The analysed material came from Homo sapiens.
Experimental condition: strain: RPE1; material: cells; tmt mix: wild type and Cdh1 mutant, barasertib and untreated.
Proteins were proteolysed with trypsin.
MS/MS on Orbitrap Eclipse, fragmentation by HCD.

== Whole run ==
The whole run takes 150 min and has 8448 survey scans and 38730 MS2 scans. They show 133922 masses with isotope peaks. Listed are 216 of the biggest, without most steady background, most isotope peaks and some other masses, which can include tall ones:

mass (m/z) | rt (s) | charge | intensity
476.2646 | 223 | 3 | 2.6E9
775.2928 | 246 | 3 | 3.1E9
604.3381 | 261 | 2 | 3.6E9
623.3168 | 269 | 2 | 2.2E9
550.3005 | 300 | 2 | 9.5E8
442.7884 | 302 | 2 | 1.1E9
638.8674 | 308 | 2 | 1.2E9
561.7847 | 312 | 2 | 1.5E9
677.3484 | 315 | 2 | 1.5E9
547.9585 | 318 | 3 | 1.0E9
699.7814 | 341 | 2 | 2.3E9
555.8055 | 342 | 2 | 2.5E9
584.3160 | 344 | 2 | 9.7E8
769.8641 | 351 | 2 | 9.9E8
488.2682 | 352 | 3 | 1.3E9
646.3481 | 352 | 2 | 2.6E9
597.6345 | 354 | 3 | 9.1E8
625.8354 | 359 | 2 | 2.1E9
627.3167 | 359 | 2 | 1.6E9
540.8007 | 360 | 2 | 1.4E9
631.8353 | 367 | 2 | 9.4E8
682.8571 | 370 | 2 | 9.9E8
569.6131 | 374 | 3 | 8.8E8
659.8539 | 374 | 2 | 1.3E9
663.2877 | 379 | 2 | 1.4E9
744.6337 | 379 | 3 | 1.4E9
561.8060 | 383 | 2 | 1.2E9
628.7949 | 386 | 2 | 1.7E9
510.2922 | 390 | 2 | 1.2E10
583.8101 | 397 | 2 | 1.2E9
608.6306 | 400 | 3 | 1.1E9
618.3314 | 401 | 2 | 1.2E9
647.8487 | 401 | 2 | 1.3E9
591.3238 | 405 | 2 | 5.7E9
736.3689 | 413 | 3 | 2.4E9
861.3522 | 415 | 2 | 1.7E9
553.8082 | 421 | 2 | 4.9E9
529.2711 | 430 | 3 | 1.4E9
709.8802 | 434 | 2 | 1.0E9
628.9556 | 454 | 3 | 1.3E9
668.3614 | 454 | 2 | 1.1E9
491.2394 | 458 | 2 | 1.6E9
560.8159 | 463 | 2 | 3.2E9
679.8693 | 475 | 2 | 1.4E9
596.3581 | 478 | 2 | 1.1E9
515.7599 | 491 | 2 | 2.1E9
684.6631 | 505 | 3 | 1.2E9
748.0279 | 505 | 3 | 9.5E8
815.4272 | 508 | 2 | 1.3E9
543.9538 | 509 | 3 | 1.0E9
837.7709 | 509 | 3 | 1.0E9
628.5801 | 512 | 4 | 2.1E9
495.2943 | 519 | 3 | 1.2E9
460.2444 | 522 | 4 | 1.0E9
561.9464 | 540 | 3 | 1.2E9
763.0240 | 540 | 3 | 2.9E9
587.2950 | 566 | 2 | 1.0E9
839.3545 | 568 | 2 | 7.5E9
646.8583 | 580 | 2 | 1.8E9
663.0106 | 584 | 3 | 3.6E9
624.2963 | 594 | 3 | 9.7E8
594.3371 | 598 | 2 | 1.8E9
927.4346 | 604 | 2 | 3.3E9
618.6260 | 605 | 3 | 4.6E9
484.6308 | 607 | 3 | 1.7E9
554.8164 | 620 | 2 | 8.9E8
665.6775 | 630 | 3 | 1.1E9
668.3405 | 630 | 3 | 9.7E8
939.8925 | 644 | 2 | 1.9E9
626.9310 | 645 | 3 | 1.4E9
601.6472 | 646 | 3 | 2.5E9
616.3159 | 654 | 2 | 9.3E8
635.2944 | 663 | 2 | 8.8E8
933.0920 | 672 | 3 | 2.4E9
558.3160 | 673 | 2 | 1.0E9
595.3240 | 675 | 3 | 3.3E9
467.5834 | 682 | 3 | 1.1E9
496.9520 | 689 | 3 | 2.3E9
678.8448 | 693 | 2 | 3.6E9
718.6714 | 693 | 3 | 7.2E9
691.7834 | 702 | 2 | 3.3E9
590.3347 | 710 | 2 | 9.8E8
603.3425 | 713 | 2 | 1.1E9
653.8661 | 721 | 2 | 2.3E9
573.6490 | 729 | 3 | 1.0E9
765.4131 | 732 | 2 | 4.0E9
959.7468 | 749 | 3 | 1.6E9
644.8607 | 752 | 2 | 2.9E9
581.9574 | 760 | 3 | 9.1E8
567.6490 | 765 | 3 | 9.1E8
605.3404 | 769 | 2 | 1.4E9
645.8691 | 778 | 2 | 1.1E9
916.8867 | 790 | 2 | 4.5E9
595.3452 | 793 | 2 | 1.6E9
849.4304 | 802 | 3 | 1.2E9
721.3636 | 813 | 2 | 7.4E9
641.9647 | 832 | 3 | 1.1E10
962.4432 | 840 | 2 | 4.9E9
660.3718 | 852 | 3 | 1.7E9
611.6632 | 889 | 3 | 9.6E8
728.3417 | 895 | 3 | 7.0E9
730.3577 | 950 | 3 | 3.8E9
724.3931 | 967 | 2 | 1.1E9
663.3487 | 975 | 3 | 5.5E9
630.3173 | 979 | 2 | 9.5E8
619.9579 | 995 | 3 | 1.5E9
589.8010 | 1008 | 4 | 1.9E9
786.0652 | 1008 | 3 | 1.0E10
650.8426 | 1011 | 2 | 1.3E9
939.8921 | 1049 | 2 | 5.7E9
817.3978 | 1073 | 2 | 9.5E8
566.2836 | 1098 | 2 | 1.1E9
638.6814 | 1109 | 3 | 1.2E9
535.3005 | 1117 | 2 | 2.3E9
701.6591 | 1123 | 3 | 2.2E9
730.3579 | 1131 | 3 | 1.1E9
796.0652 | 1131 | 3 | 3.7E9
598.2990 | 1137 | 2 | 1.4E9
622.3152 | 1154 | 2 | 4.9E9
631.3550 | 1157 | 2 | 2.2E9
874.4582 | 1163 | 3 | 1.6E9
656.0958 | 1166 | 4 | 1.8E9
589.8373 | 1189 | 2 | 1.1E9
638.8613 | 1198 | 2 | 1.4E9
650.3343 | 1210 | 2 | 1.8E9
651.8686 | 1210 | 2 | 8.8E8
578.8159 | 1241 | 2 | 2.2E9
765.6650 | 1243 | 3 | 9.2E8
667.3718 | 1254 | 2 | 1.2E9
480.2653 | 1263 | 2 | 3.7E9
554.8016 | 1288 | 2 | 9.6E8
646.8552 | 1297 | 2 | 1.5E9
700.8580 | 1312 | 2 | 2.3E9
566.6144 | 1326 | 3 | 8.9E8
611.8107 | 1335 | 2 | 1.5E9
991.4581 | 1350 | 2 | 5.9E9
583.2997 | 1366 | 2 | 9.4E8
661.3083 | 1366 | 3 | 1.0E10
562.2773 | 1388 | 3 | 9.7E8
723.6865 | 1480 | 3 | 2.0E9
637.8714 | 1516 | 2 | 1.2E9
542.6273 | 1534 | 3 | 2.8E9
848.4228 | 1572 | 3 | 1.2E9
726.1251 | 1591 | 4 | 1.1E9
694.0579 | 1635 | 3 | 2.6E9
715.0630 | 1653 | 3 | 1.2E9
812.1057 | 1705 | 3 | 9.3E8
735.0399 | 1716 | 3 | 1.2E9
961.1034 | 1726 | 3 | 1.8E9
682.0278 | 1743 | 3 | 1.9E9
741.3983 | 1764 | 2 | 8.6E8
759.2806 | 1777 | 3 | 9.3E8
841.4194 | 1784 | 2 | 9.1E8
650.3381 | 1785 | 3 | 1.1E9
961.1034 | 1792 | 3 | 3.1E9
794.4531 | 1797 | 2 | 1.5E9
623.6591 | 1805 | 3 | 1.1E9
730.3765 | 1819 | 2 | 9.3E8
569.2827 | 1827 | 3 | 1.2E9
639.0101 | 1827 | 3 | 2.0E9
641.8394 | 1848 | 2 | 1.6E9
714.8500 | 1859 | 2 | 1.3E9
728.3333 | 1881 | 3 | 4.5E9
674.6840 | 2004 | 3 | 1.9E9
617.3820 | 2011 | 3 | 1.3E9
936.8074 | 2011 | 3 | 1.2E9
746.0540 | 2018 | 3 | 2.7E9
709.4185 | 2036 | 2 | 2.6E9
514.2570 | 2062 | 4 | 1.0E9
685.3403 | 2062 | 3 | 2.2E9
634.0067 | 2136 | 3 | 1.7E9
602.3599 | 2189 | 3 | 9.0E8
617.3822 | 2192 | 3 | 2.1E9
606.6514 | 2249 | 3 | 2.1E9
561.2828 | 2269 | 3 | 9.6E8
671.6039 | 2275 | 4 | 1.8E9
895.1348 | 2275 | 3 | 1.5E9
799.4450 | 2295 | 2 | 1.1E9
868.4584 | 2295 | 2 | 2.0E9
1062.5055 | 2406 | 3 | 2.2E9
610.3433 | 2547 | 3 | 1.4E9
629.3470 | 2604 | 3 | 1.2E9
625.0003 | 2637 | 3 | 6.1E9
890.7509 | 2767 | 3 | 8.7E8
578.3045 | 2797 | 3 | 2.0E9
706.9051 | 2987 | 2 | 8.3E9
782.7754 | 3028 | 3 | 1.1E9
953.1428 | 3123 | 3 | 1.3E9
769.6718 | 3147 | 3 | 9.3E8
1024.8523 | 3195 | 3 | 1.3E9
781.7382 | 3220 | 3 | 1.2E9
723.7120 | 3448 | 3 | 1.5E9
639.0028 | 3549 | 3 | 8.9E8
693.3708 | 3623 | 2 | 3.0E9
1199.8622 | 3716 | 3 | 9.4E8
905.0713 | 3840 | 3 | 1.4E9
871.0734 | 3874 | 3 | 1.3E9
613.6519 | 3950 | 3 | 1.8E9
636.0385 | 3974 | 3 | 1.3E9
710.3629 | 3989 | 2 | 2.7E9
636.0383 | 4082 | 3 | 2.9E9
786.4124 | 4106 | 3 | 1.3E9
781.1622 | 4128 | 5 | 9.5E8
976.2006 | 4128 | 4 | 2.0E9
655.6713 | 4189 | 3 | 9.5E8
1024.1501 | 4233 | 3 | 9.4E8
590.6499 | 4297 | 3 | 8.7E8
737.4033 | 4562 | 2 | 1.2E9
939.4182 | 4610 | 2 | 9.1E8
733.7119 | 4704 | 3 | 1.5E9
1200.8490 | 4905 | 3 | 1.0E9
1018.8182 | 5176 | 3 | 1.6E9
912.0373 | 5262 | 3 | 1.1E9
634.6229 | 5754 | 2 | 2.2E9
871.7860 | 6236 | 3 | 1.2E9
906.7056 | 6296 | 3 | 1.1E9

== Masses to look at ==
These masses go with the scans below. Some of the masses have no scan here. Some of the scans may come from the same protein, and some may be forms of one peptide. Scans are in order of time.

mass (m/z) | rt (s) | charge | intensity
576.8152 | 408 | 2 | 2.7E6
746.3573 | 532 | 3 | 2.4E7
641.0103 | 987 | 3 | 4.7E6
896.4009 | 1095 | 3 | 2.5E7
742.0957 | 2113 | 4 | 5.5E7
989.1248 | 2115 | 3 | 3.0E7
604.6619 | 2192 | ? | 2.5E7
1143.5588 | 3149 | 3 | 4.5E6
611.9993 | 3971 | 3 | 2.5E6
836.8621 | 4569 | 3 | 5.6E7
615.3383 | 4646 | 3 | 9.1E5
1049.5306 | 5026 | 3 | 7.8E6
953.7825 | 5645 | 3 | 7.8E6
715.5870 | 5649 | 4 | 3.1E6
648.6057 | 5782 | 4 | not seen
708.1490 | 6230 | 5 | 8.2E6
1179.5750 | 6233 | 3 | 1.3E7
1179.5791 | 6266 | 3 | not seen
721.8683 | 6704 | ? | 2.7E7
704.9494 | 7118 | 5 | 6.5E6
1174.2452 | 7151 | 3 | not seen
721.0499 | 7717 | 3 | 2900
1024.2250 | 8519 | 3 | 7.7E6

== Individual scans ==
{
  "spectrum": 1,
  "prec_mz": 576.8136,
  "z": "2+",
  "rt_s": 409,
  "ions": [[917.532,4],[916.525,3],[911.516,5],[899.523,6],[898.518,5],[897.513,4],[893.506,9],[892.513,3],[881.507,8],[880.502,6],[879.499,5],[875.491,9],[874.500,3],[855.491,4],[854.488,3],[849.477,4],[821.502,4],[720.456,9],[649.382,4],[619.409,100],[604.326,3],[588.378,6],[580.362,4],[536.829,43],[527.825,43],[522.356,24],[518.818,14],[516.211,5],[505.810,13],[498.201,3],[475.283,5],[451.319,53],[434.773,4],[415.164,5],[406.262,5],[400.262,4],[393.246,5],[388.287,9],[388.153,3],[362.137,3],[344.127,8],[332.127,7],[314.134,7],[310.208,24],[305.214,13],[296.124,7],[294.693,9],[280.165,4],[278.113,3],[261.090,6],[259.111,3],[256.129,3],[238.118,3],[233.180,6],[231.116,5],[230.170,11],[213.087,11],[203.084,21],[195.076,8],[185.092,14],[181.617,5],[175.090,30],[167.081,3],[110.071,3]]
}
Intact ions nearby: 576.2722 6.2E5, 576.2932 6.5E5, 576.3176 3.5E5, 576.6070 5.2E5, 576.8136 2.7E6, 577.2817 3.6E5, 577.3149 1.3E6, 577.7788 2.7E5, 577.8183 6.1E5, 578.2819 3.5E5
Peak annotations: none made
Sequences that fit: no reliable match

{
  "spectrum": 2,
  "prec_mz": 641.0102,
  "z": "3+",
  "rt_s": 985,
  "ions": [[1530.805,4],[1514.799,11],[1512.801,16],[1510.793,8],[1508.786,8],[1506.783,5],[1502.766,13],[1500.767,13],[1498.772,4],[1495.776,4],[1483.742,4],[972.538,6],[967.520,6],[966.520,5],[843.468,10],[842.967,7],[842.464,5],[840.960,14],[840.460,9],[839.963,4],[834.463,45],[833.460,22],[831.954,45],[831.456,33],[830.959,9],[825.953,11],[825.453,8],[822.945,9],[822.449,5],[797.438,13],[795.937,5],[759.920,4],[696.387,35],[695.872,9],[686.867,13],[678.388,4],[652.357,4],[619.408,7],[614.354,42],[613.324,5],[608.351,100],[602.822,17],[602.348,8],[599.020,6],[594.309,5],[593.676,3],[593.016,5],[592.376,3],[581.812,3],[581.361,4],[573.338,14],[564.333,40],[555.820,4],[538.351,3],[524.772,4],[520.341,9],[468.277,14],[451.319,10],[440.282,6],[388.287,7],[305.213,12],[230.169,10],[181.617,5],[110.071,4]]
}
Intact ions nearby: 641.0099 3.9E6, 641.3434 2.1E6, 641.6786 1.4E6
Peak annotations: 110.071 is H immonium, 305.213 is cleaved tag, 440.282 is a1, 451.319 is y1, 468.277 is b1, 520.341 is y2-H3PO4, 524.772 is b6²⁺, 564.333 is y7-H3PO4²⁺, 581.361 is b2, 594.309 is b7-NH3²⁺, 602.822 is b7²⁺, 608.351 is parent-H3PO4³⁺, 613.324 is y7²⁺, 619.408 is y3-H3PO4, 652.357 is b8²⁺, 686.867 is b9-H3PO4²⁺, 696.387 is b3, 797.438 is b4
Sequences that fit:
* [TMTpro]-YIDTHNRVS[Phospho]K[TMTpro] - secure, 99%
Protein: Serine/threonine-protein kinase PLK2 (PLK2, Q9NYY3)

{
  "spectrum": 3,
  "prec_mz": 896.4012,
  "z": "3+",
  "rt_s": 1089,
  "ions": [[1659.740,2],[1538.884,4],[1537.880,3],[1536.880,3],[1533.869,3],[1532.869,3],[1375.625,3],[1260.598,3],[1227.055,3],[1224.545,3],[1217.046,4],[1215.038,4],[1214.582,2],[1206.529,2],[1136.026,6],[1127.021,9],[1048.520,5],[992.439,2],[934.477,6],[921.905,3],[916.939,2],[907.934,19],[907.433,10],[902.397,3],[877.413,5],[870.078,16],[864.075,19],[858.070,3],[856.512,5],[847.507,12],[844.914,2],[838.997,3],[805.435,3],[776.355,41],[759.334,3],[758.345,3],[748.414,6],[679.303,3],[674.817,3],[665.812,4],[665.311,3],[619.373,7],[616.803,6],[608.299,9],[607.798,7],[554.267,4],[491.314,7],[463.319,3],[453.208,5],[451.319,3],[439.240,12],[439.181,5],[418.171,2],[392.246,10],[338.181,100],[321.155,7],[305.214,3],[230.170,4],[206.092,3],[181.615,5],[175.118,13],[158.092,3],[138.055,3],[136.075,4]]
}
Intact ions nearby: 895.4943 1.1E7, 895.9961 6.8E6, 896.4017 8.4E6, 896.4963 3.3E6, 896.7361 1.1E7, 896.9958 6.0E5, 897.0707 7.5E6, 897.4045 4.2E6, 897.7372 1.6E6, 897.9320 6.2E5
Peak annotations: 136.075 is Y immonium, 158.092 is y1-NH3, 175.118 is y1, 305.214 is cleaved tag, 321.155 is y2-NH3, 338.181 is y2, 392.246 is b1, 439.181 is int PPED, 453.208 is y3, 463.319 is a2, 491.314 is b2, 607.798 is y11-H3PO4²⁺, 608.299 is y11-H3PO4²⁺ 13C, 619.373 is b3, 665.311 is y12-H3PO4²⁺, 665.812 is y12-H3PO4²⁺ 13C, 679.303 is y5, 748.414 is b4, 758.345 is y6-H2O, 759.334 is y6-NH3, 776.355 is y6, 805.435 is b5, 902.397 is y8-H3PO4, 907.433 is b15-H3PO4²⁺, 907.934 is b15-H3PO4²⁺ 13C, 934.477 is b6, 1048.520 is b7, 1214.582 is y11-H3PO4, 1260.598 is b9, 1375.625 is b10
Sequences that fit:
* [TMTpro]-SVQEGENPDDGVRGS[Phospho]PPEDYR - secure, 99%
Protein: RNA-binding protein 34 (RBM34, P42696)

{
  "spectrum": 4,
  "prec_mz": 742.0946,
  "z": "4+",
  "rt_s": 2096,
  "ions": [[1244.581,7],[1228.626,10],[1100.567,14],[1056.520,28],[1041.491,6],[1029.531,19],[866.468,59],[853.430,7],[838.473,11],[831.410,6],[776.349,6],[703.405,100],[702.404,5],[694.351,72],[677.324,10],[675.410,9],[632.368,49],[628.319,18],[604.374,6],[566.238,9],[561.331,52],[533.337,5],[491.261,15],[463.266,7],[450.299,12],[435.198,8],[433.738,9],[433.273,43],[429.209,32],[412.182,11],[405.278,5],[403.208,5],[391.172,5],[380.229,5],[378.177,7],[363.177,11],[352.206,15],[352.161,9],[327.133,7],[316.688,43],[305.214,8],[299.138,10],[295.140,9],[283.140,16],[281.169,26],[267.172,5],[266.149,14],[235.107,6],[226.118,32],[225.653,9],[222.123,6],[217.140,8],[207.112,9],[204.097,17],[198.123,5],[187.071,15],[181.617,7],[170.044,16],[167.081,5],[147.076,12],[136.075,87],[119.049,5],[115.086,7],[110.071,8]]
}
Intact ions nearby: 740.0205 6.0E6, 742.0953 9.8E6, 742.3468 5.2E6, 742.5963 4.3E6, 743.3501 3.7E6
Peak annotations: 110.071 is H immonium, 136.075 is Y immonium, 147.076 is y1, 187.071 is y2-NH3, 198.123 is int PQ-CO, 204.097 is y2, 207.112 is int AY-CO, 226.118 is int PQ, 235.107 is int AY, 266.149 is int PPA, 283.140 is int PQG, 299.138 is int YY-CO, 305.214 is cleaved tag, 327.133 is int YY, 363.177 is int PQH, 403.208 is int HPPA, 405.278 is a1, 412.182 is y4-NH3, 429.209 is y4, 433.273 is b1, 491.261 is int PPAPQ, 533.337 is a2, 561.331 is b2, 604.374 is a3, 628.319 is int PQHPPA, 632.368 is b3, 675.410 is a4, 677.324 is y7-NH3, 694.351 is y7, 703.405 is b4, 831.410 is y8, 838.473 is a5, 866.468 is b5, 1029.531 is b6, 1056.520 is y10, 1100.567 is b7, 1228.626 is b8, 1244.581 is y12
Sequences that fit:
* [TMTpro]-QQAAYYAQTS[Phospho]PQGMPQHPPAPQGQ - probable, 90%
* [TMTpro]-QQAAYYAQT[Phospho]SPQGMPQHPPAPQGQ - outside chance, 10%
Too few site-determining ions to place the modification firmly.
Protein: Far upstream element-binding protein 1 (FUBP1, Q96AE4)

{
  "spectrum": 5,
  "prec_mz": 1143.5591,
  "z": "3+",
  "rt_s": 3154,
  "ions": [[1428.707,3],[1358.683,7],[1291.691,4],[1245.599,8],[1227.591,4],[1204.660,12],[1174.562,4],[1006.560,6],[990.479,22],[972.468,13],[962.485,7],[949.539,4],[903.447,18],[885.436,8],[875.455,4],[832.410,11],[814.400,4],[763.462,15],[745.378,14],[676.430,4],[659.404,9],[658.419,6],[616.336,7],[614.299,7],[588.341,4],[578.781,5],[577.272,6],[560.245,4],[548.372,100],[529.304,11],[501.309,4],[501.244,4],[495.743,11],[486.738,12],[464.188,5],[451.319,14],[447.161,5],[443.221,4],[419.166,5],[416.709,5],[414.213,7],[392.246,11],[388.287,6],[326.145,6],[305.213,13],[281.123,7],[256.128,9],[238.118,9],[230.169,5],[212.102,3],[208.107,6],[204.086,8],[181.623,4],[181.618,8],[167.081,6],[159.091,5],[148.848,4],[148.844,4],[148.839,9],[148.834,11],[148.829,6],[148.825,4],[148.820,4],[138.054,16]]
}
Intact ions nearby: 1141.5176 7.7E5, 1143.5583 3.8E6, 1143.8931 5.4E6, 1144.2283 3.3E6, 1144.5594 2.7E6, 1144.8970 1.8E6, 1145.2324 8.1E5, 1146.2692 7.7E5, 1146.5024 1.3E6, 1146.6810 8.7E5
Peak annotations: 159.091 is W immonium, 212.102 is int PN, 238.118 is int ASP-H2O, 256.128 is int ASP, 305.213 is cleaved tag, 326.145 is int PNN, 392.246 is b1, 416.709 is b5²⁺, 443.221 is b6-H2O²⁺, 451.319 is y1, 486.738 is b7-H2O²⁺, 495.743 is b7²⁺, 501.309 is a2, 529.304 is b2, 548.372 is y2, 578.781 is b9-H2O²⁺, 588.341 is a3, 614.299 is b10-H2O²⁺, 616.336 is b3, 658.419 is y3-H2O, 659.404 is y3-NH3, 676.430 is y3, 745.378 is b4, 763.462 is y4, 814.400 is b5-H2O, 832.410 is b5, 875.455 is a6, 885.436 is b6-H2O, 903.447 is b6, 949.539 is y5, 962.485 is a7, 972.468 is b7-H2O, 990.479 is b7, 1006.560 is y6, 1174.562 is b9, 1204.660 is y8, 1227.591 is b10-H2O, 1245.599 is b10, 1291.691 is y9, 1358.683 is b11
Sequences that fit:
* [TMTpro]-SHSESASPSALSSS[Phospho]PNNLSPTGWSQPK[TMTpro] - uncertain, 60%
* [TMTpro]-SHSESASPSALSS[Phospho]SPNNLSPTGWSQPK[TMTpro] - outside chance, 15%
* [TMTpro]-SHSESASPSALS[Phospho]SSPNNLSPTGWSQPK[TMTpro] - outside chance, 15%
* [TMTpro]-SHSESASPSALSSSPNNLS[Phospho]PTGWSQPK[TMTpro] - outside chance, 5%
Too few site-determining ions to place the modification firmly.
Protein: RAF proto-oncogene serine/threonine-protein kinase (RAF1, P04049)

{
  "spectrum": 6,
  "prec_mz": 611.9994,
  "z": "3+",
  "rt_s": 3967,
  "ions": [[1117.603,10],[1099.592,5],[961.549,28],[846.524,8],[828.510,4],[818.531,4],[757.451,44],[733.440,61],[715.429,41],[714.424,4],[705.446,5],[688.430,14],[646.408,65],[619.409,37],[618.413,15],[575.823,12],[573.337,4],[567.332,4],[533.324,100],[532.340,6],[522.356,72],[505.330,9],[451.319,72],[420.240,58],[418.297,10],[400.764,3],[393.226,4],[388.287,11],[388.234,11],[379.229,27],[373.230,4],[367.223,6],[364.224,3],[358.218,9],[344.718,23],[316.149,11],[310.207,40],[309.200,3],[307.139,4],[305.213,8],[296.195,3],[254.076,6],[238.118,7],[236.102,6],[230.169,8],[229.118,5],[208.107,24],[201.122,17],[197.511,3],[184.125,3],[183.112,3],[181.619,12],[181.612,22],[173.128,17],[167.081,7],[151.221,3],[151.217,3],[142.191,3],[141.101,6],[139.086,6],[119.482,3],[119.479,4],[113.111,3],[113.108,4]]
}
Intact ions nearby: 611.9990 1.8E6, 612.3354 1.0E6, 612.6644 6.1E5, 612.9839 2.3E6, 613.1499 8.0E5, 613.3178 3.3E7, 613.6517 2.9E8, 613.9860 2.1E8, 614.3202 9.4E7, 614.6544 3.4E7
Peak annotations: 173.128 is int IS-CO, 183.112 is int IS-H2O, 201.122 is int IS, 229.118 is int LD, 305.213 is cleaved tag, 310.207 is y3²⁺, 316.149 is int SLD, 344.718 is y4-H3PO4²⁺, 388.234 is y5-H3PO4²⁺, 420.240 is b1, 451.319 is y1, 505.330 is a2, 522.356 is y2, 533.324 is b2, 618.413 is a3, 619.409 is y3, 646.408 is b3, 688.430 is y4-H3PO4, 705.446 is a4, 715.429 is b4-H2O, 733.440 is b4, 818.531 is a5, 828.510 is b5-H2O, 846.524 is b5, 961.549 is b6, 1117.603 is b8-H3PO4
Sequences that fit:
* [TMTpro]-DLISLDSS[Phospho]PAK[TMTpro] - secure, 98%
Protein: Transcription factor SOX-13 (SOX13, Q9UN79)

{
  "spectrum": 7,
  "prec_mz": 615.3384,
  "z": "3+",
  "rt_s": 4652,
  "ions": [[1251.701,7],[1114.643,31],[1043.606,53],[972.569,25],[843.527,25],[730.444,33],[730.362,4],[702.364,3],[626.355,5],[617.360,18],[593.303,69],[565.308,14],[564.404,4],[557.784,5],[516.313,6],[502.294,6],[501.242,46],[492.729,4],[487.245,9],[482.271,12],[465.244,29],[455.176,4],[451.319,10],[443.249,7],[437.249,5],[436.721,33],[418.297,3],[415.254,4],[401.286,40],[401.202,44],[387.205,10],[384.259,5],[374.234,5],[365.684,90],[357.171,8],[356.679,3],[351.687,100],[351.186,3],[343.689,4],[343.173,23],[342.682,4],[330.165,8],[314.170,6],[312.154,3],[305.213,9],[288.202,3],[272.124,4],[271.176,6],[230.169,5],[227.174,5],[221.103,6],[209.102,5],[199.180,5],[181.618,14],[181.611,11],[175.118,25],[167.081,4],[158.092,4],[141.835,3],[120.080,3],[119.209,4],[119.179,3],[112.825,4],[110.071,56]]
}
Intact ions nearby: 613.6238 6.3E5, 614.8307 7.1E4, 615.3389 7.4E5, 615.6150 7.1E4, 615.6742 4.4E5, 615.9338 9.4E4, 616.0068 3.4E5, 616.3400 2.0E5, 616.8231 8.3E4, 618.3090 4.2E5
Peak annotations: 110.071 is H immonium, 158.092 is y1-NH3, 175.118 is y1, 199.180 is int II-CO, 209.102 is int HA, 227.174 is int II, 271.176 is y2-NH3, 272.124 is int AAE, 288.202 is y2, 305.213 is cleaved tag, 312.154 is int ITD-H2O, 314.170 is int AEI, 330.165 is int ITD, 356.679 is b3-H2O²⁺, 357.171 is b3-NH3²⁺, 365.684 is b3²⁺, 384.259 is y3-NH3, 401.202 is b4²⁺, 401.286 is y3, 436.721 is b5²⁺, 437.249 is a1, 443.249 is int IITD, 465.244 is b1, 492.729 is b6-NH3²⁺, 501.242 is b6²⁺, 516.313 is y4, 557.784 is b7²⁺, 565.308 is a2, 593.303 is b2, 617.360 is y5, 626.355 is y11²⁺, 702.364 is a3, 730.362 is b3, 730.444 is y6, 843.527 is y7, 972.569 is y8, 1043.606 is y9, 1114.643 is y10, 1251.701 is y11
Sequences that fit:
* [TMTpro]-C[Carbamidomethyl]QHAAEIITDLLR - secure, 99%
Protein: Far upstream element-binding protein 1 (FUBP1, Q96AE4)

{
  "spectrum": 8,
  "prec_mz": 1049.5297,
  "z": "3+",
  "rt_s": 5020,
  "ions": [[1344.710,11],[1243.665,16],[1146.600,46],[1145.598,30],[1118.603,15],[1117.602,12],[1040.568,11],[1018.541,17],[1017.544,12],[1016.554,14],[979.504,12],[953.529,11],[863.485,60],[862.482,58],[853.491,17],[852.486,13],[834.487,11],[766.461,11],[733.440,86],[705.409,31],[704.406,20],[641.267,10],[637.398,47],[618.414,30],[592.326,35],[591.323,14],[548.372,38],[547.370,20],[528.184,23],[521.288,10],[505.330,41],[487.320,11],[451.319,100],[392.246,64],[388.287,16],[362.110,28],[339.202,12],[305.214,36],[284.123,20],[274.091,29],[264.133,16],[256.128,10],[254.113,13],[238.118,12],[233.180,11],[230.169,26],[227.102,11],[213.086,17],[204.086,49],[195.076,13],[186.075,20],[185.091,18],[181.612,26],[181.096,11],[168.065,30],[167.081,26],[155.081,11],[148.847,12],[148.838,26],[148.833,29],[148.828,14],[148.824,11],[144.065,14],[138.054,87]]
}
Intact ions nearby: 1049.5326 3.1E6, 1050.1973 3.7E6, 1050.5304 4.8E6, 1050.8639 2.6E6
Peak annotations: 284.123 is int EPG, 305.214 is cleaved tag, 362.110 is int PPS[Phospho], 392.246 is b1, 451.319 is y1, 487.320 is b2-H2O, 505.330 is b2, 618.414 is b3, 637.398 is y2, 733.440 is b4, 834.487 is a5, 852.486 is y4, 862.482 is b5, 863.485 is b5 13C, 953.529 is y5, 1016.554 is b7, 1040.568 is y6, 1117.602 is a8, 1118.603 is a8 13C, 1145.598 is b8
Sequences that fit:
* [TMTpro]-SILDEPGEPPS[Phospho]PSLTTTSTSQWK[TMTpro] - uncertain, 45%
* [TMTpro]-SILDEPGEPPSPSLT[Phospho]TTSTSQWK[TMTpro] - outside chance, 15%
* [TMTpro]-SILDEPGEPPSPSLTT[Phospho]TSTSQWK[TMTpro] - outside chance, 15%
* [TMTpro]-SILDEPGEPPSPSLTTT[Phospho]STSQWK[TMTpro] - outside chance, 15%
* anything else - outside chance, 10%
Too few site-determining ions to place the modification firmly.
Protein: TRIO and F-actin-binding protein (TRIOBP, Q9H2D6)

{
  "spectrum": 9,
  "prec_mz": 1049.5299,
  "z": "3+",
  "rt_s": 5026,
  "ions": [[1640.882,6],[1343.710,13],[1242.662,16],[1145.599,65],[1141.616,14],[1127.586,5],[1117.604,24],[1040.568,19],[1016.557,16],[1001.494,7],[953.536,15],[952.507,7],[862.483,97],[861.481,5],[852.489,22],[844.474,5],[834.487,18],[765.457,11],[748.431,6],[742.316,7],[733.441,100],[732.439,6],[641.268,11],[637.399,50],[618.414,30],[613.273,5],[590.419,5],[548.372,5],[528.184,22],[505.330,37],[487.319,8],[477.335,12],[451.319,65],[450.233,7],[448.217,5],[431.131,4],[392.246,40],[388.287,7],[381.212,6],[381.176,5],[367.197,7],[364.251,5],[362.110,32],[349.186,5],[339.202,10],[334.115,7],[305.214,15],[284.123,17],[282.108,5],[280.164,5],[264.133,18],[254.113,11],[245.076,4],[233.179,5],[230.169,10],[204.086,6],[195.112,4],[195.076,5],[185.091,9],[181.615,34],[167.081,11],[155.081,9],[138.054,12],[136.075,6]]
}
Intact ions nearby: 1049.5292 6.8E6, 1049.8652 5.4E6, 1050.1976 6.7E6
Peak annotations: 155.081 is int PG, 167.081 is int PS-H2O, 185.091 is int PS, 195.112 is int PP, 245.076 is int DE, 284.123 is int EPG, 305.214 is cleaved tag, 362.110 is int PPS[Phospho], 364.251 is a1, 381.176 is int PGEP, 392.246 is b1, 451.319 is y1, 477.335 is a2, 487.319 is b2-H2O, 505.330 is b2, 590.419 is a3, 618.414 is b3, 637.399 is y2, 733.441 is b4, 748.431 is y3-NH3, 765.457 is y3, 834.487 is a5, 844.474 is b5-H2O, 852.489 is y4, 862.483 is b5, 952.507 is y15-H3PO4²⁺, 953.536 is y5, 1001.494 is y15²⁺, 1016.557 is b7, 1040.568 is y6, 1117.604 is a8, 1127.586 is b8-H2O, 1141.616 is y7, 1145.599 is b8, 1242.662 is b9, 1343.710 is y9, 1640.882 is y12
Sequences that fit:
* [TMTpro]-SILDEPGEPPS[Phospho]PSLTTTSTSQWK[TMTpro] - probable, 95%
Protein: TRIO and F-actin-binding protein (TRIOBP, Q9H2D6)

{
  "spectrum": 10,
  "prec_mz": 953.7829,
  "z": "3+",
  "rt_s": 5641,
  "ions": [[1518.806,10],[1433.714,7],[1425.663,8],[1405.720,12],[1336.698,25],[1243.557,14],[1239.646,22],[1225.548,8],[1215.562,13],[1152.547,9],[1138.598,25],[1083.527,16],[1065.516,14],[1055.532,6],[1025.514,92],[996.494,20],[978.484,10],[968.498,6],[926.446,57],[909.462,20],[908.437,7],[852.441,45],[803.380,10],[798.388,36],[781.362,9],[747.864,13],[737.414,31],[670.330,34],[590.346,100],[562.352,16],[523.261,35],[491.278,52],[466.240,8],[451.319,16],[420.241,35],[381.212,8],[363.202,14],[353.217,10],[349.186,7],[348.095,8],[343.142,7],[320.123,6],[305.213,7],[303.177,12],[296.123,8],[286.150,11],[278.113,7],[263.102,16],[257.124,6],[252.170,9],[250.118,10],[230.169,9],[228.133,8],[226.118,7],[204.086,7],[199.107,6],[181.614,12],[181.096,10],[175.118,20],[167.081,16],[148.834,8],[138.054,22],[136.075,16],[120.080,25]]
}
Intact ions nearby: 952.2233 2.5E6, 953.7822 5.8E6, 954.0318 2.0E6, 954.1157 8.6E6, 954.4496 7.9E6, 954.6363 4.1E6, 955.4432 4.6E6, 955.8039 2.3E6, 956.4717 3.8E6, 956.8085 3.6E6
Peak annotations: 120.080 is F immonium, 136.075 is Y immonium, 175.118 is y1, 181.096 is int PT-H2O, 199.107 is int PT, 228.133 is int VQ, 257.124 is int QQ, 263.102 is int FD, 286.150 is y2-NH3, 303.177 is y2, 305.213 is cleaved tag, 320.123 is int FDG, 420.241 is b1, 466.240 is y3, 491.278 is b2, 523.261 is y4, 562.352 is a3, 590.346 is b3, 670.330 is y5, 737.414 is b4, 781.362 is y6-NH3, 798.388 is y6, 852.441 is b5, 909.462 is b6, 926.446 is y7, 968.498 is a7, 978.484 is b7-H2O, 996.494 is b7, 1025.514 is y8, 1055.532 is a8, 1065.516 is b8-H2O, 1083.527 is b8, 1138.598 is y9, 1215.562 is a9, 1225.548 is b9-H2O, 1239.646 is y10, 1243.557 is b9, 1336.698 is y11, 1405.720 is y12-H3PO4, 1425.663 is b11-H3PO4, 1518.806 is y13-H3PO4
Sequences that fit:
* [TMTpro]-DAVFDGSSC[Carbamidomethyl]IS[Phospho]PTIVQQFGYQR - secure, 99%
Protein: RAF proto-oncogene serine/threonine-protein kinase (RAF1, P04049)

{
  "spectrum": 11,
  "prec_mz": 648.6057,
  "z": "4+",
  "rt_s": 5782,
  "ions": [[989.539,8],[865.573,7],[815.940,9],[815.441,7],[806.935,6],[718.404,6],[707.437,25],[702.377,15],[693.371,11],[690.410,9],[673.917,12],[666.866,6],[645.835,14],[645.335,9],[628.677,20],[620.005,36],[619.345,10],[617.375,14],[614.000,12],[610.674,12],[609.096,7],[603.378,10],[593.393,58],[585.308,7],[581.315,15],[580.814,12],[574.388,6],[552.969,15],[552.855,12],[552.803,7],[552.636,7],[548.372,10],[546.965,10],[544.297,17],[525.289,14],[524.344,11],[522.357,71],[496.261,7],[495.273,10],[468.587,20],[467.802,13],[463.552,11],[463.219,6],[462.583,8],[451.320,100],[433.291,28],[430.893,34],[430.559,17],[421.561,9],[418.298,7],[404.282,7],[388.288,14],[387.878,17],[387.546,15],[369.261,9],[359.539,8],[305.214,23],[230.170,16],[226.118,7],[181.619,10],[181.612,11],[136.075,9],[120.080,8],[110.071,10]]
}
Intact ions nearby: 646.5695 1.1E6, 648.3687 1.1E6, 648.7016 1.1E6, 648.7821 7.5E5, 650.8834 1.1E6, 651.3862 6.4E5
Peak annotations: none made
Sequences that fit: unidentified

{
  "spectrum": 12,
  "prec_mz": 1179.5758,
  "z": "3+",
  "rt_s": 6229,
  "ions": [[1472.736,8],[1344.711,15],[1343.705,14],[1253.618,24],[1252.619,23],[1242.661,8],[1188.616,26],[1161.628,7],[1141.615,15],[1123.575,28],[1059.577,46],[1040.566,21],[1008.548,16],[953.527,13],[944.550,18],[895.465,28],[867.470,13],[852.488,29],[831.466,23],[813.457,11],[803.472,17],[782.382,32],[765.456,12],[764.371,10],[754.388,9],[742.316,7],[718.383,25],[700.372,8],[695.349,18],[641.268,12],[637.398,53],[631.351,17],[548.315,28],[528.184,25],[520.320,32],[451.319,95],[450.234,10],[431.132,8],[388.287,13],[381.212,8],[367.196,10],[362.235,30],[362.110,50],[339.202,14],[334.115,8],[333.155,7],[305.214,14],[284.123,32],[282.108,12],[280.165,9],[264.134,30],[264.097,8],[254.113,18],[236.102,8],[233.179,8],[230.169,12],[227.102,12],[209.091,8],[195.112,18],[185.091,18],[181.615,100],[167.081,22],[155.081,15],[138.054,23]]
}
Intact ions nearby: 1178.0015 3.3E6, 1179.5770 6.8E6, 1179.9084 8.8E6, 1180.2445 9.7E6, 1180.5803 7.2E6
Relative to scan 9, this peptide measures about 390.14 Da heavier. The peaks in common include scan 9's y1, y2, y3, y4, y5, y6, y7 and y9. Moved by the same mass: that scan's b1 to 782.382 (b4 here), b2 to 895.465 (b5 here), b3 to 1008.548 (b6 here), b4 to 1123.575 (b7 here), b5 to 1252.619 (b8 here).
Peak annotations: 284.123 is int EPG, 305.214 is cleaved tag, 362.110 is int PPS[Phospho], 362.235 is b1, 451.319 is y1, 520.320 is a2, 548.315 is b2, 631.351 is b3-CH4SO, 637.398 is y2, 695.349 is b3, 718.383 is b4-CH4SO, 754.388 is a4, 764.371 is b4-H2O, 765.456 is y3, 782.382 is b4, 831.466 is b5-CH4SO, 852.488 is y4, 867.470 is a5, 895.465 is b5, 944.550 is b6-CH4SO, 953.527 is y5, 1008.548 is b6, 1040.566 is y6, 1059.577 is b7-CH4SO, 1123.575 is b7, 1141.615 is y7, 1188.616 is b8-CH4SO, 1242.661 is y8, 1252.619 is b8, 1253.618 is b8 13C, 1343.705 is y9, 1344.711 is y9 13C
Sequences that fit:
* [TMTpro]-GWM[Oxidation]SILDEPGEPPS[Phospho]PSLTTTSTSQWK[TMTpro] - favoured, 80%
* [TMTpro]-GWM[Oxidation]SILDEPGEPPSPS[Phospho]LTTTSTSQWK[TMTpro] - outside chance, 20%
Too few site-determining ions to place the modification firmly.
Protein: TRIO and F-actin-binding protein (TRIOBP, Q9H2D6)

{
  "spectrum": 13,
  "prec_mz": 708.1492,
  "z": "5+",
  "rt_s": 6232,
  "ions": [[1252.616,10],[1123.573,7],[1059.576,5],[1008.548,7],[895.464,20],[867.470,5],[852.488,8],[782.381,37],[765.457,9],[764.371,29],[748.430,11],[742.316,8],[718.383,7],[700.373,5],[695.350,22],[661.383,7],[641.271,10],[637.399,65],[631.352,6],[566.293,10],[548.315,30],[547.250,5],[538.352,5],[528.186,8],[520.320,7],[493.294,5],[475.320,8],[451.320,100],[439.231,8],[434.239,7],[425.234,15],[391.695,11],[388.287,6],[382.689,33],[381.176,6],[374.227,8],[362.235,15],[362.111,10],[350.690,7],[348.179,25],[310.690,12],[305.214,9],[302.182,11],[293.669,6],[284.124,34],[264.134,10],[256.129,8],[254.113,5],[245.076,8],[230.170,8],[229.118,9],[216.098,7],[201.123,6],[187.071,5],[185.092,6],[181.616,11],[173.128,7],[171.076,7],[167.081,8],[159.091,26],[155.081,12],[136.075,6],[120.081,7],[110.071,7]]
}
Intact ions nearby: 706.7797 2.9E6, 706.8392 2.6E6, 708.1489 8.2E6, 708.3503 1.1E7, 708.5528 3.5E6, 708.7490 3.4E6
Peak annotations: 155.081 is int PG, 159.091 is W immonium, 167.081 is int PS-H2O, 173.128 is int SI-CO, 185.092 is int PS, 187.071 is int GE, 201.123 is int SI, 216.098 is int SQ, 229.118 is int LD, 245.076 is int DE, 284.124 is int EPG, 305.214 is cleaved tag, 310.690 is y2-NH3²⁺, 362.111 is int PPS[Phospho], 362.235 is b1, 381.176 is int PGEP, 451.320 is y1, 520.320 is a2, 548.315 is b2, 631.352 is b3-CH4SO, 637.399 is y2, 695.350 is b3, 718.383 is b4-CH4SO, 748.430 is y3-NH3, 764.371 is b4-H2O, 765.457 is y3, 782.381 is b4, 852.488 is y4, 867.470 is a5, 895.464 is b5, 1008.548 is b6, 1059.576 is b7-CH4SO, 1123.573 is b7, 1252.616 is b8
Sequences that fit:
* [TMTpro]-GWM[Oxidation]SILDEPGEPPS[Phospho]PSLTTTSTSQWK[TMTpro] - uncertain, 45%
* [TMTpro]-GWM[Oxidation]SILDEPGEPPSPS[Phospho]LTTTSTSQWK[TMTpro] - outside chance, 10%
* [TMTpro]-GWM[Oxidation]SILDEPGEPPSPSLTTTS[Phospho]TSQWK[TMTpro] - outside chance, 10%
* [TMTpro]-GWM[Oxidation]SILDEPGEPPSPSLT[Phospho]TTSTSQWK[TMTpro] - outside chance, 5%
* anything else - outside chance, 30%
Too few site-determining ions to place the modification firmly.
Protein: TRIO and F-actin-binding protein (TRIOBP, Q9H2D6), if the peptide is right

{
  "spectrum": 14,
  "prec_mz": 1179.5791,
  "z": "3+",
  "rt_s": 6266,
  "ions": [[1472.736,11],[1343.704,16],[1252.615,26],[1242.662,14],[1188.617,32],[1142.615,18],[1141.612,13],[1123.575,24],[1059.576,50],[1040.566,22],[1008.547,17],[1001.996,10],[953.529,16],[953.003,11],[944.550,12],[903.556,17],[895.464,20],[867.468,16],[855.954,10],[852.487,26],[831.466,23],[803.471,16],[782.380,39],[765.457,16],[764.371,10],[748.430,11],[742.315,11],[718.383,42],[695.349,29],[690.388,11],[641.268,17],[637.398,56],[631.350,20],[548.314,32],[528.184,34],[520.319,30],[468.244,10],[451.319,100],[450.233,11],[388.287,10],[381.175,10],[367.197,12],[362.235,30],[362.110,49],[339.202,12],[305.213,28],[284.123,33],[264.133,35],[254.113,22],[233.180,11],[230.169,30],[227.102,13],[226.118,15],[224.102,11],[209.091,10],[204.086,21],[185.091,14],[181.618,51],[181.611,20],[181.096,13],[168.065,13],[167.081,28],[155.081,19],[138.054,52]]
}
Compared with scan 9, the neutral mass is about 390.15 Da heavier. Recurring here: that scan's y1, y2, y3, y4, y5, y6, y7 and y9. Shifted by that mass: scan 9's b1 to 782.380 (b4 here), b2 to 895.464 (b5 here), b3 to 1008.547 (b6 here), b4 to 1123.575 (b7 here), b5 to 1252.615 (b8 here).
Peak annotations: 284.123 is int EPG, 305.213 is cleaved tag, 362.110 is int PPS[Phospho], 362.235 is b1, 381.175 is int PGEP, 451.319 is y1, 520.319 is a2, 548.314 is b2, 631.350 is b3-CH4SO, 637.398 is y2, 695.349 is b3, 718.383 is b4-CH4SO, 748.430 is y3-NH3, 764.371 is b4-H2O, 765.457 is y3, 782.380 is b4, 831.466 is b5-CH4SO, 852.487 is y4, 867.468 is a5, 895.464 is b5, 944.550 is b6-CH4SO, 953.529 is y5, 1008.547 is b6, 1040.566 is y6, 1059.576 is b7-CH4SO, 1123.575 is b7, 1141.612 is y7, 1142.615 is y7 13C, 1188.617 is b8-CH4SO, 1242.662 is y8, 1252.615 is b8, 1343.704 is y9
Sequences that fit:
* [TMTpro]-GWM[Oxidation]SILDEPGEPPS[Phospho]PSLTTTSTSQWK[TMTpro] - favoured, 75%
* [TMTpro]-GWM[Oxidation]SILDEPGEPPSPS[Phospho]LTTTSTSQWK[TMTpro] - outside chance, 20%
Too few site-determining ions to place the modification firmly.
Protein: TRIO and F-actin-binding protein (TRIOBP, Q9H2D6)

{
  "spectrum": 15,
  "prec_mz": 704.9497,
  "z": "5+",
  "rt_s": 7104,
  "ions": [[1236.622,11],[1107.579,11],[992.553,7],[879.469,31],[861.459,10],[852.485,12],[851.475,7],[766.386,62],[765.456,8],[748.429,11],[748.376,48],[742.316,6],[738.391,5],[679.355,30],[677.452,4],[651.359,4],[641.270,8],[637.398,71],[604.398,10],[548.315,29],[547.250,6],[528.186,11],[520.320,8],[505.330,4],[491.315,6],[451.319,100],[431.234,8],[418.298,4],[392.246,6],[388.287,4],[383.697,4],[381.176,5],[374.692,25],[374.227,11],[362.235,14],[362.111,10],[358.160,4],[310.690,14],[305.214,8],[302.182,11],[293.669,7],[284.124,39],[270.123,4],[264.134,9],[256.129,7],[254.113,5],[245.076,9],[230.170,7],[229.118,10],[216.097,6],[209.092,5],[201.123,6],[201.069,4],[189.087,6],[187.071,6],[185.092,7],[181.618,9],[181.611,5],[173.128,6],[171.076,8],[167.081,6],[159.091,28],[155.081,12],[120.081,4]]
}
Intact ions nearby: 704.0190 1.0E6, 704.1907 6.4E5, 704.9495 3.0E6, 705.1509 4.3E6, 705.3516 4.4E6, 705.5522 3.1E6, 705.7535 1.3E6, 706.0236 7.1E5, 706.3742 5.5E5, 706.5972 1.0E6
Peak annotations: 155.081 is int PG, 159.091 is W immonium, 167.081 is int PS-H2O, 171.076 is int TS-H2O, 173.128 is int SI-CO, 185.092 is int PS, 187.071 is int GE, 189.087 is int TS, 201.123 is int SI, 216.097 is int SQ, 229.118 is int LD, 245.076 is int DE, 284.124 is int EPG, 305.214 is cleaved tag, 310.690 is y2-NH3²⁺, 358.160 is int LDE, 362.111 is int PPS[Phospho], 362.235 is b1, 381.176 is int PGEP, 451.319 is y1, 520.320 is a2, 548.315 is b2, 637.398 is y2, 651.359 is a3, 679.355 is b3, 738.391 is a4, 748.376 is b4-H2O, 748.429 is y3-NH3, 765.456 is y3, 766.386 is b4, 851.475 is a5, 852.485 is y4, 861.459 is b5-H2O, 879.469 is b5, 992.553 is b6, 1107.579 is b7, 1236.622 is b8
Sequences that fit:
* [TMTpro]-GWMSILDEPGEPPS[Phospho]PSLTTTSTSQWK[TMTpro] - uncertain, 45%
* [TMTpro]-GWMSILDEPGEPPSPS[Phospho]LTTTSTSQWK[TMTpro] - outside chance, 10%
* [TMTpro]-GWMSILDEPGEPPSPSLTTTS[Phospho]TSQWK[TMTpro] - outside chance, 10%
* [TMTpro]-GWMSILDEPGEPPSPSLTTT[Phospho]STSQWK[TMTpro] - outside chance, 5%
* anything else - outside chance, 30%
Too few site-determining ions to place the modification firmly.
Protein: TRIO and F-actin-binding protein (TRIOBP, Q9H2D6), if the peptide is right

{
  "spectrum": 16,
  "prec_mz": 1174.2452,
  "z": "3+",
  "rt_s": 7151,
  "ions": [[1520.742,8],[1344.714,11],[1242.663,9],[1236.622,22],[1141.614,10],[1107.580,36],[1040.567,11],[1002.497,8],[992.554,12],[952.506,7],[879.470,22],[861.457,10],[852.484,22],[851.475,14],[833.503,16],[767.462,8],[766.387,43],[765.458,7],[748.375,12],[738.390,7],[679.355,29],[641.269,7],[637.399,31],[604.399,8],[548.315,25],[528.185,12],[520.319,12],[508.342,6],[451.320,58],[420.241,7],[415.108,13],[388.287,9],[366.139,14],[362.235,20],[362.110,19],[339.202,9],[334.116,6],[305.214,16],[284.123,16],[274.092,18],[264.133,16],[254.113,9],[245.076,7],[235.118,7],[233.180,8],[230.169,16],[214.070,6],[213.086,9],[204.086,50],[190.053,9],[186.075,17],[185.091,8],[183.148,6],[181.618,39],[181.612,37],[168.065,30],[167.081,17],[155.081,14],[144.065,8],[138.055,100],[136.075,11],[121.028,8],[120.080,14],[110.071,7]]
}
Relative to scan 9, the neutral mass is about 374.15 Da heavier. Recurring here: scan 9's y1, y2, y3, y4, y6 and y7. Shifted by that mass: that scan's b1 to 766.387 (b4 here), b2 to 879.470 (b5 here), b3 to 992.554 (b6 here), b4 to 1107.580 (b7 here), b5 to 1236.622 (b8 here).
Peak annotations: 284.123 is int EPG, 305.214 is cleaved tag, 362.110 is int PPS[Phospho], 362.235 is b1, 451.320 is y1, 520.319 is a2, 548.315 is b2, 637.399 is y2, 679.355 is b3, 738.390 is a4, 748.375 is b4-H2O, 765.458 is y3, 766.387 is b4, 851.475 is a5, 852.484 is y4, 861.457 is b5-H2O, 879.470 is b5, 952.506 is y15-H3PO4²⁺, 992.554 is b6, 1040.567 is y6, 1107.580 is b7, 1141.614 is y7, 1236.622 is b8, 1242.663 is y8
Sequences that fit:
* [TMTpro]-GWMSILDEPGEPPS[Phospho]PSLTTTSTSQWK[TMTpro] - favoured, 65%
* [TMTpro]-GWMSILDEPGEPPSPS[Phospho]LTTTSTSQWK[TMTpro] - outside chance, 20%
* [TMTpro]-GWMSILDEPGEPPSPSLT[Phospho]TTSTSQWK[TMTpro] - outside chance, 15%
Too few site-determining ions to place the modification firmly.
Protein: TRIO and F-actin-binding protein (TRIOBP, Q9H2D6)

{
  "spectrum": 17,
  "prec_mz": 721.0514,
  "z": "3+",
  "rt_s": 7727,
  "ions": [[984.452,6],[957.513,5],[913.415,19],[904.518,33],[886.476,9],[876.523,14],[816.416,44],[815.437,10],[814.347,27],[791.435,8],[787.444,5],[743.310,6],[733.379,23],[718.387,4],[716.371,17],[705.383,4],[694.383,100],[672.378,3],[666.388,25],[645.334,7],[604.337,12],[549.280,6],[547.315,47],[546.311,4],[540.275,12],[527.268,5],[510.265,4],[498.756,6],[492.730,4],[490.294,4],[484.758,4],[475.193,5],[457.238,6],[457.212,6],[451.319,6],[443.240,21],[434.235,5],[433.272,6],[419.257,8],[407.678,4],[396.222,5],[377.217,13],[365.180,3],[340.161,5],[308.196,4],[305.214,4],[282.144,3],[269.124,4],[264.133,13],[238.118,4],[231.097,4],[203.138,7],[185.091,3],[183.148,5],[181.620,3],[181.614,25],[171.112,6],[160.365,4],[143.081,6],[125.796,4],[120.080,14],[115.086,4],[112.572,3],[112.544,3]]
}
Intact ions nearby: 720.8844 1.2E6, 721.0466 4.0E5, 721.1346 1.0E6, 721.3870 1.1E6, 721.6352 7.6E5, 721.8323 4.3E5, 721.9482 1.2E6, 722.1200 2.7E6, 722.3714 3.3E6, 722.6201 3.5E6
Peak annotations: 120.080 is F immonium, 203.138 is y2, 269.124 is int PGGG, 305.214 is cleaved tag, 308.196 is int PLP, 340.161 is int PGGGA, 433.272 is b2, 475.193 is int PPLS[Phospho], 490.294 is b3, 547.315 is b4, 666.388 is a5, 694.383 is b5, 791.435 is b6, 876.523 is a7, 904.518 is b7
Sequences that fit:
* [TMTpro]-GAGGFPLPPLS[Phospho]PGGGAVAAAL - probable, 85%
* anything else - outside chance, 15%
Protein: SWI/SNF-related matrix-associated actin-dependent regulator of chromatin subfamily D member 2 (SMARCD2, Q92925)

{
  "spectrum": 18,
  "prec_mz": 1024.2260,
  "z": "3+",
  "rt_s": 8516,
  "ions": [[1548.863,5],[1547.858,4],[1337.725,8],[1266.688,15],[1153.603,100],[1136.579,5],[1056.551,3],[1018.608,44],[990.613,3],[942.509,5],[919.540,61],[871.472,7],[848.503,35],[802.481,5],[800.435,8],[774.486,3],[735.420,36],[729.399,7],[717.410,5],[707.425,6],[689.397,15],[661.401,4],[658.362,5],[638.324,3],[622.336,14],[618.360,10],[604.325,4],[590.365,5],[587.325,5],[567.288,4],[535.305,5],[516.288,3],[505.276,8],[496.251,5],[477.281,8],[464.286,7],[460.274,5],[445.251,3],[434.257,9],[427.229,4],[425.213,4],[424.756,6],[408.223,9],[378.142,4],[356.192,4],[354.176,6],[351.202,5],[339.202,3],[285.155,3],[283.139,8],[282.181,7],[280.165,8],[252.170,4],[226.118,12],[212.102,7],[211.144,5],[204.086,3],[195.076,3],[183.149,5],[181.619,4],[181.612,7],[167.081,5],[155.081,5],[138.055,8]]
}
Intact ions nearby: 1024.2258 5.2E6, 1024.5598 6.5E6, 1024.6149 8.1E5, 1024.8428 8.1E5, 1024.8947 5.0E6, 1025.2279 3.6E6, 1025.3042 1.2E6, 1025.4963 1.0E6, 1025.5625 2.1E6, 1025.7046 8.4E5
Peak annotations: 155.081 is int PG, 183.149 is int PL-CO, 211.144 is int PL, 212.102 is int PN, 226.118 is int PGA, 282.181 is int PLA, 283.139 is int PNA, 285.155 is int AAAA, 339.202 is int PGAL, 354.176 is int PNAA, 378.142 is int LS[Phospho]P, 425.213 is int PNAAA, 434.257 is b1, 445.251 is y5, 496.251 is int PNAAAA, 516.288 is y6, 535.305 is b2, 587.325 is y7, 604.325 is b3-H2O, 622.336 is b3, 658.362 is y8, 707.425 is a4, 717.410 is b4-H2O, 729.399 is y9, 735.420 is b4, 800.435 is y10, 848.503 is b5, 871.472 is y11, 919.540 is b6, 942.509 is y12, 990.613 is a7, 1018.608 is b7, 1056.551 is y13, 1136.579 is y14-NH3, 1153.603 is y14, 1266.688 is y15, 1337.725 is y16, 1547.858 is y18, 1548.863 is y18 13C
Sequences that fit:
* [TMTpro]-ETSLLAVPGALS[Phospho]PLAIPNAAAAAAAAAAGR - secure, 99%
Protein: Polypyrimidine tract-binding protein 2 (PTBP2, Q9UKA9)

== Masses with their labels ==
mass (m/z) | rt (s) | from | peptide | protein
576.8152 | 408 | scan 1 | unknown | -
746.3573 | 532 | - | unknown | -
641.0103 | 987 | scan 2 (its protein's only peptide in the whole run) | [TMTpro]-YIDTHNRVS[Phospho]K[TMTpro] | PLK2 (rests on one peptide)
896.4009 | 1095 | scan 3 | [TMTpro]-SVQEGENPDDGVRGS[Phospho]PPEDYR | RBM34
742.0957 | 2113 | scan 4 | [TMTpro]-QQAAYYAQTS[Phospho]PQGMPQHPPAPQGQ (site uncertain) | FUBP1
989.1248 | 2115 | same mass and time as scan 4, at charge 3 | [TMTpro]-QQAAYYAQTS[Phospho]PQGMPQHPPAPQGQ (site uncertain) | FUBP1
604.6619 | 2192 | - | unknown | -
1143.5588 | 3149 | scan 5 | [TMTpro]-SHSESASPSALSSS[Phospho]PNNLSPTGWSQPK[TMTpro] (site uncertain) | RAF1
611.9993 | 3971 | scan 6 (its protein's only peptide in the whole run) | [TMTpro]-DLISLDSS[Phospho]PAK[TMTpro] | SOX13 (rests on one peptide)
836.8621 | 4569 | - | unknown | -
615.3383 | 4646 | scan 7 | [TMTpro]-C[Carbamidomethyl]QHAAEIITDLLR | FUBP1
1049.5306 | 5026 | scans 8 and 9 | [TMTpro]-SILDEPGEPPS[Phospho]PSLTTTSTSQWK[TMTpro] | TRIOBP
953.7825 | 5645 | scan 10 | [TMTpro]-DAVFDGSSC[Carbamidomethyl]IS[Phospho]PTIVQQFGYQR | RAF1
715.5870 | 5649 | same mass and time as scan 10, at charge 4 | [TMTpro]-DAVFDGSSC[Carbamidomethyl]IS[Phospho]PTIVQQFGYQR | RAF1
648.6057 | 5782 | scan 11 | unknown | -
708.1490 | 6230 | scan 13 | [TMTpro]-GWM[Oxidation]SILDEPGEPPS[Phospho]PSLTTTSTSQWK[TMTpro] (only a guess) | TRIOBP, if the peptide is right
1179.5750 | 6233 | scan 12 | [TMTpro]-GWM[Oxidation]SILDEPGEPPS[Phospho]PSLTTTSTSQWK[TMTpro] (site uncertain) | TRIOBP
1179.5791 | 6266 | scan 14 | [TMTpro]-GWM[Oxidation]SILDEPGEPPS[Phospho]PSLTTTSTSQWK[TMTpro] (site uncertain) | TRIOBP
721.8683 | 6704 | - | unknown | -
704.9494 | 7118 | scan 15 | [TMTpro]-GWMSILDEPGEPPS[Phospho]PSLTTTSTSQWK[TMTpro] (only a guess) | TRIOBP, if the peptide is right
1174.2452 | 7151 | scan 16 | [TMTpro]-GWMSILDEPGEPPS[Phospho]PSLTTTSTSQWK[TMTpro] (site uncertain) | TRIOBP
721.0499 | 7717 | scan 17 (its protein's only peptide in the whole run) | [TMTpro]-GAGGFPLPPLS[Phospho]PGGGAVAAAL | SMARCD2 (rests on one peptide)
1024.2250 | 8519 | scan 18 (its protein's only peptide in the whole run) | [TMTpro]-ETSLLAVPGALS[Phospho]PLAIPNAAAAAAAAAAGR | PTBP2 (rests on one peptide)

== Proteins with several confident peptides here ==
- Scans 4 and 7: 2 peptides of Far upstream element-binding protein 1 (FUBP1, Q96AE4). These scans cover residues 332-344 and 621-644 of its 644 residues.
- Scans 5 and 10: 2 peptides of RAF proto-oncogene serine/threonine-protein kinase (RAF1, P04049). These scans cover residues 19-40 and 283-309 of its 648 residues.
- Scans 8, 9, 12, 14 and 16: 2 peptides of TRIO and F-actin-binding protein (TRIOBP, Q9H2D6). These scans cover residues 1783-1808 of its 2365 residues. Scans 13 and 15 may belong here too.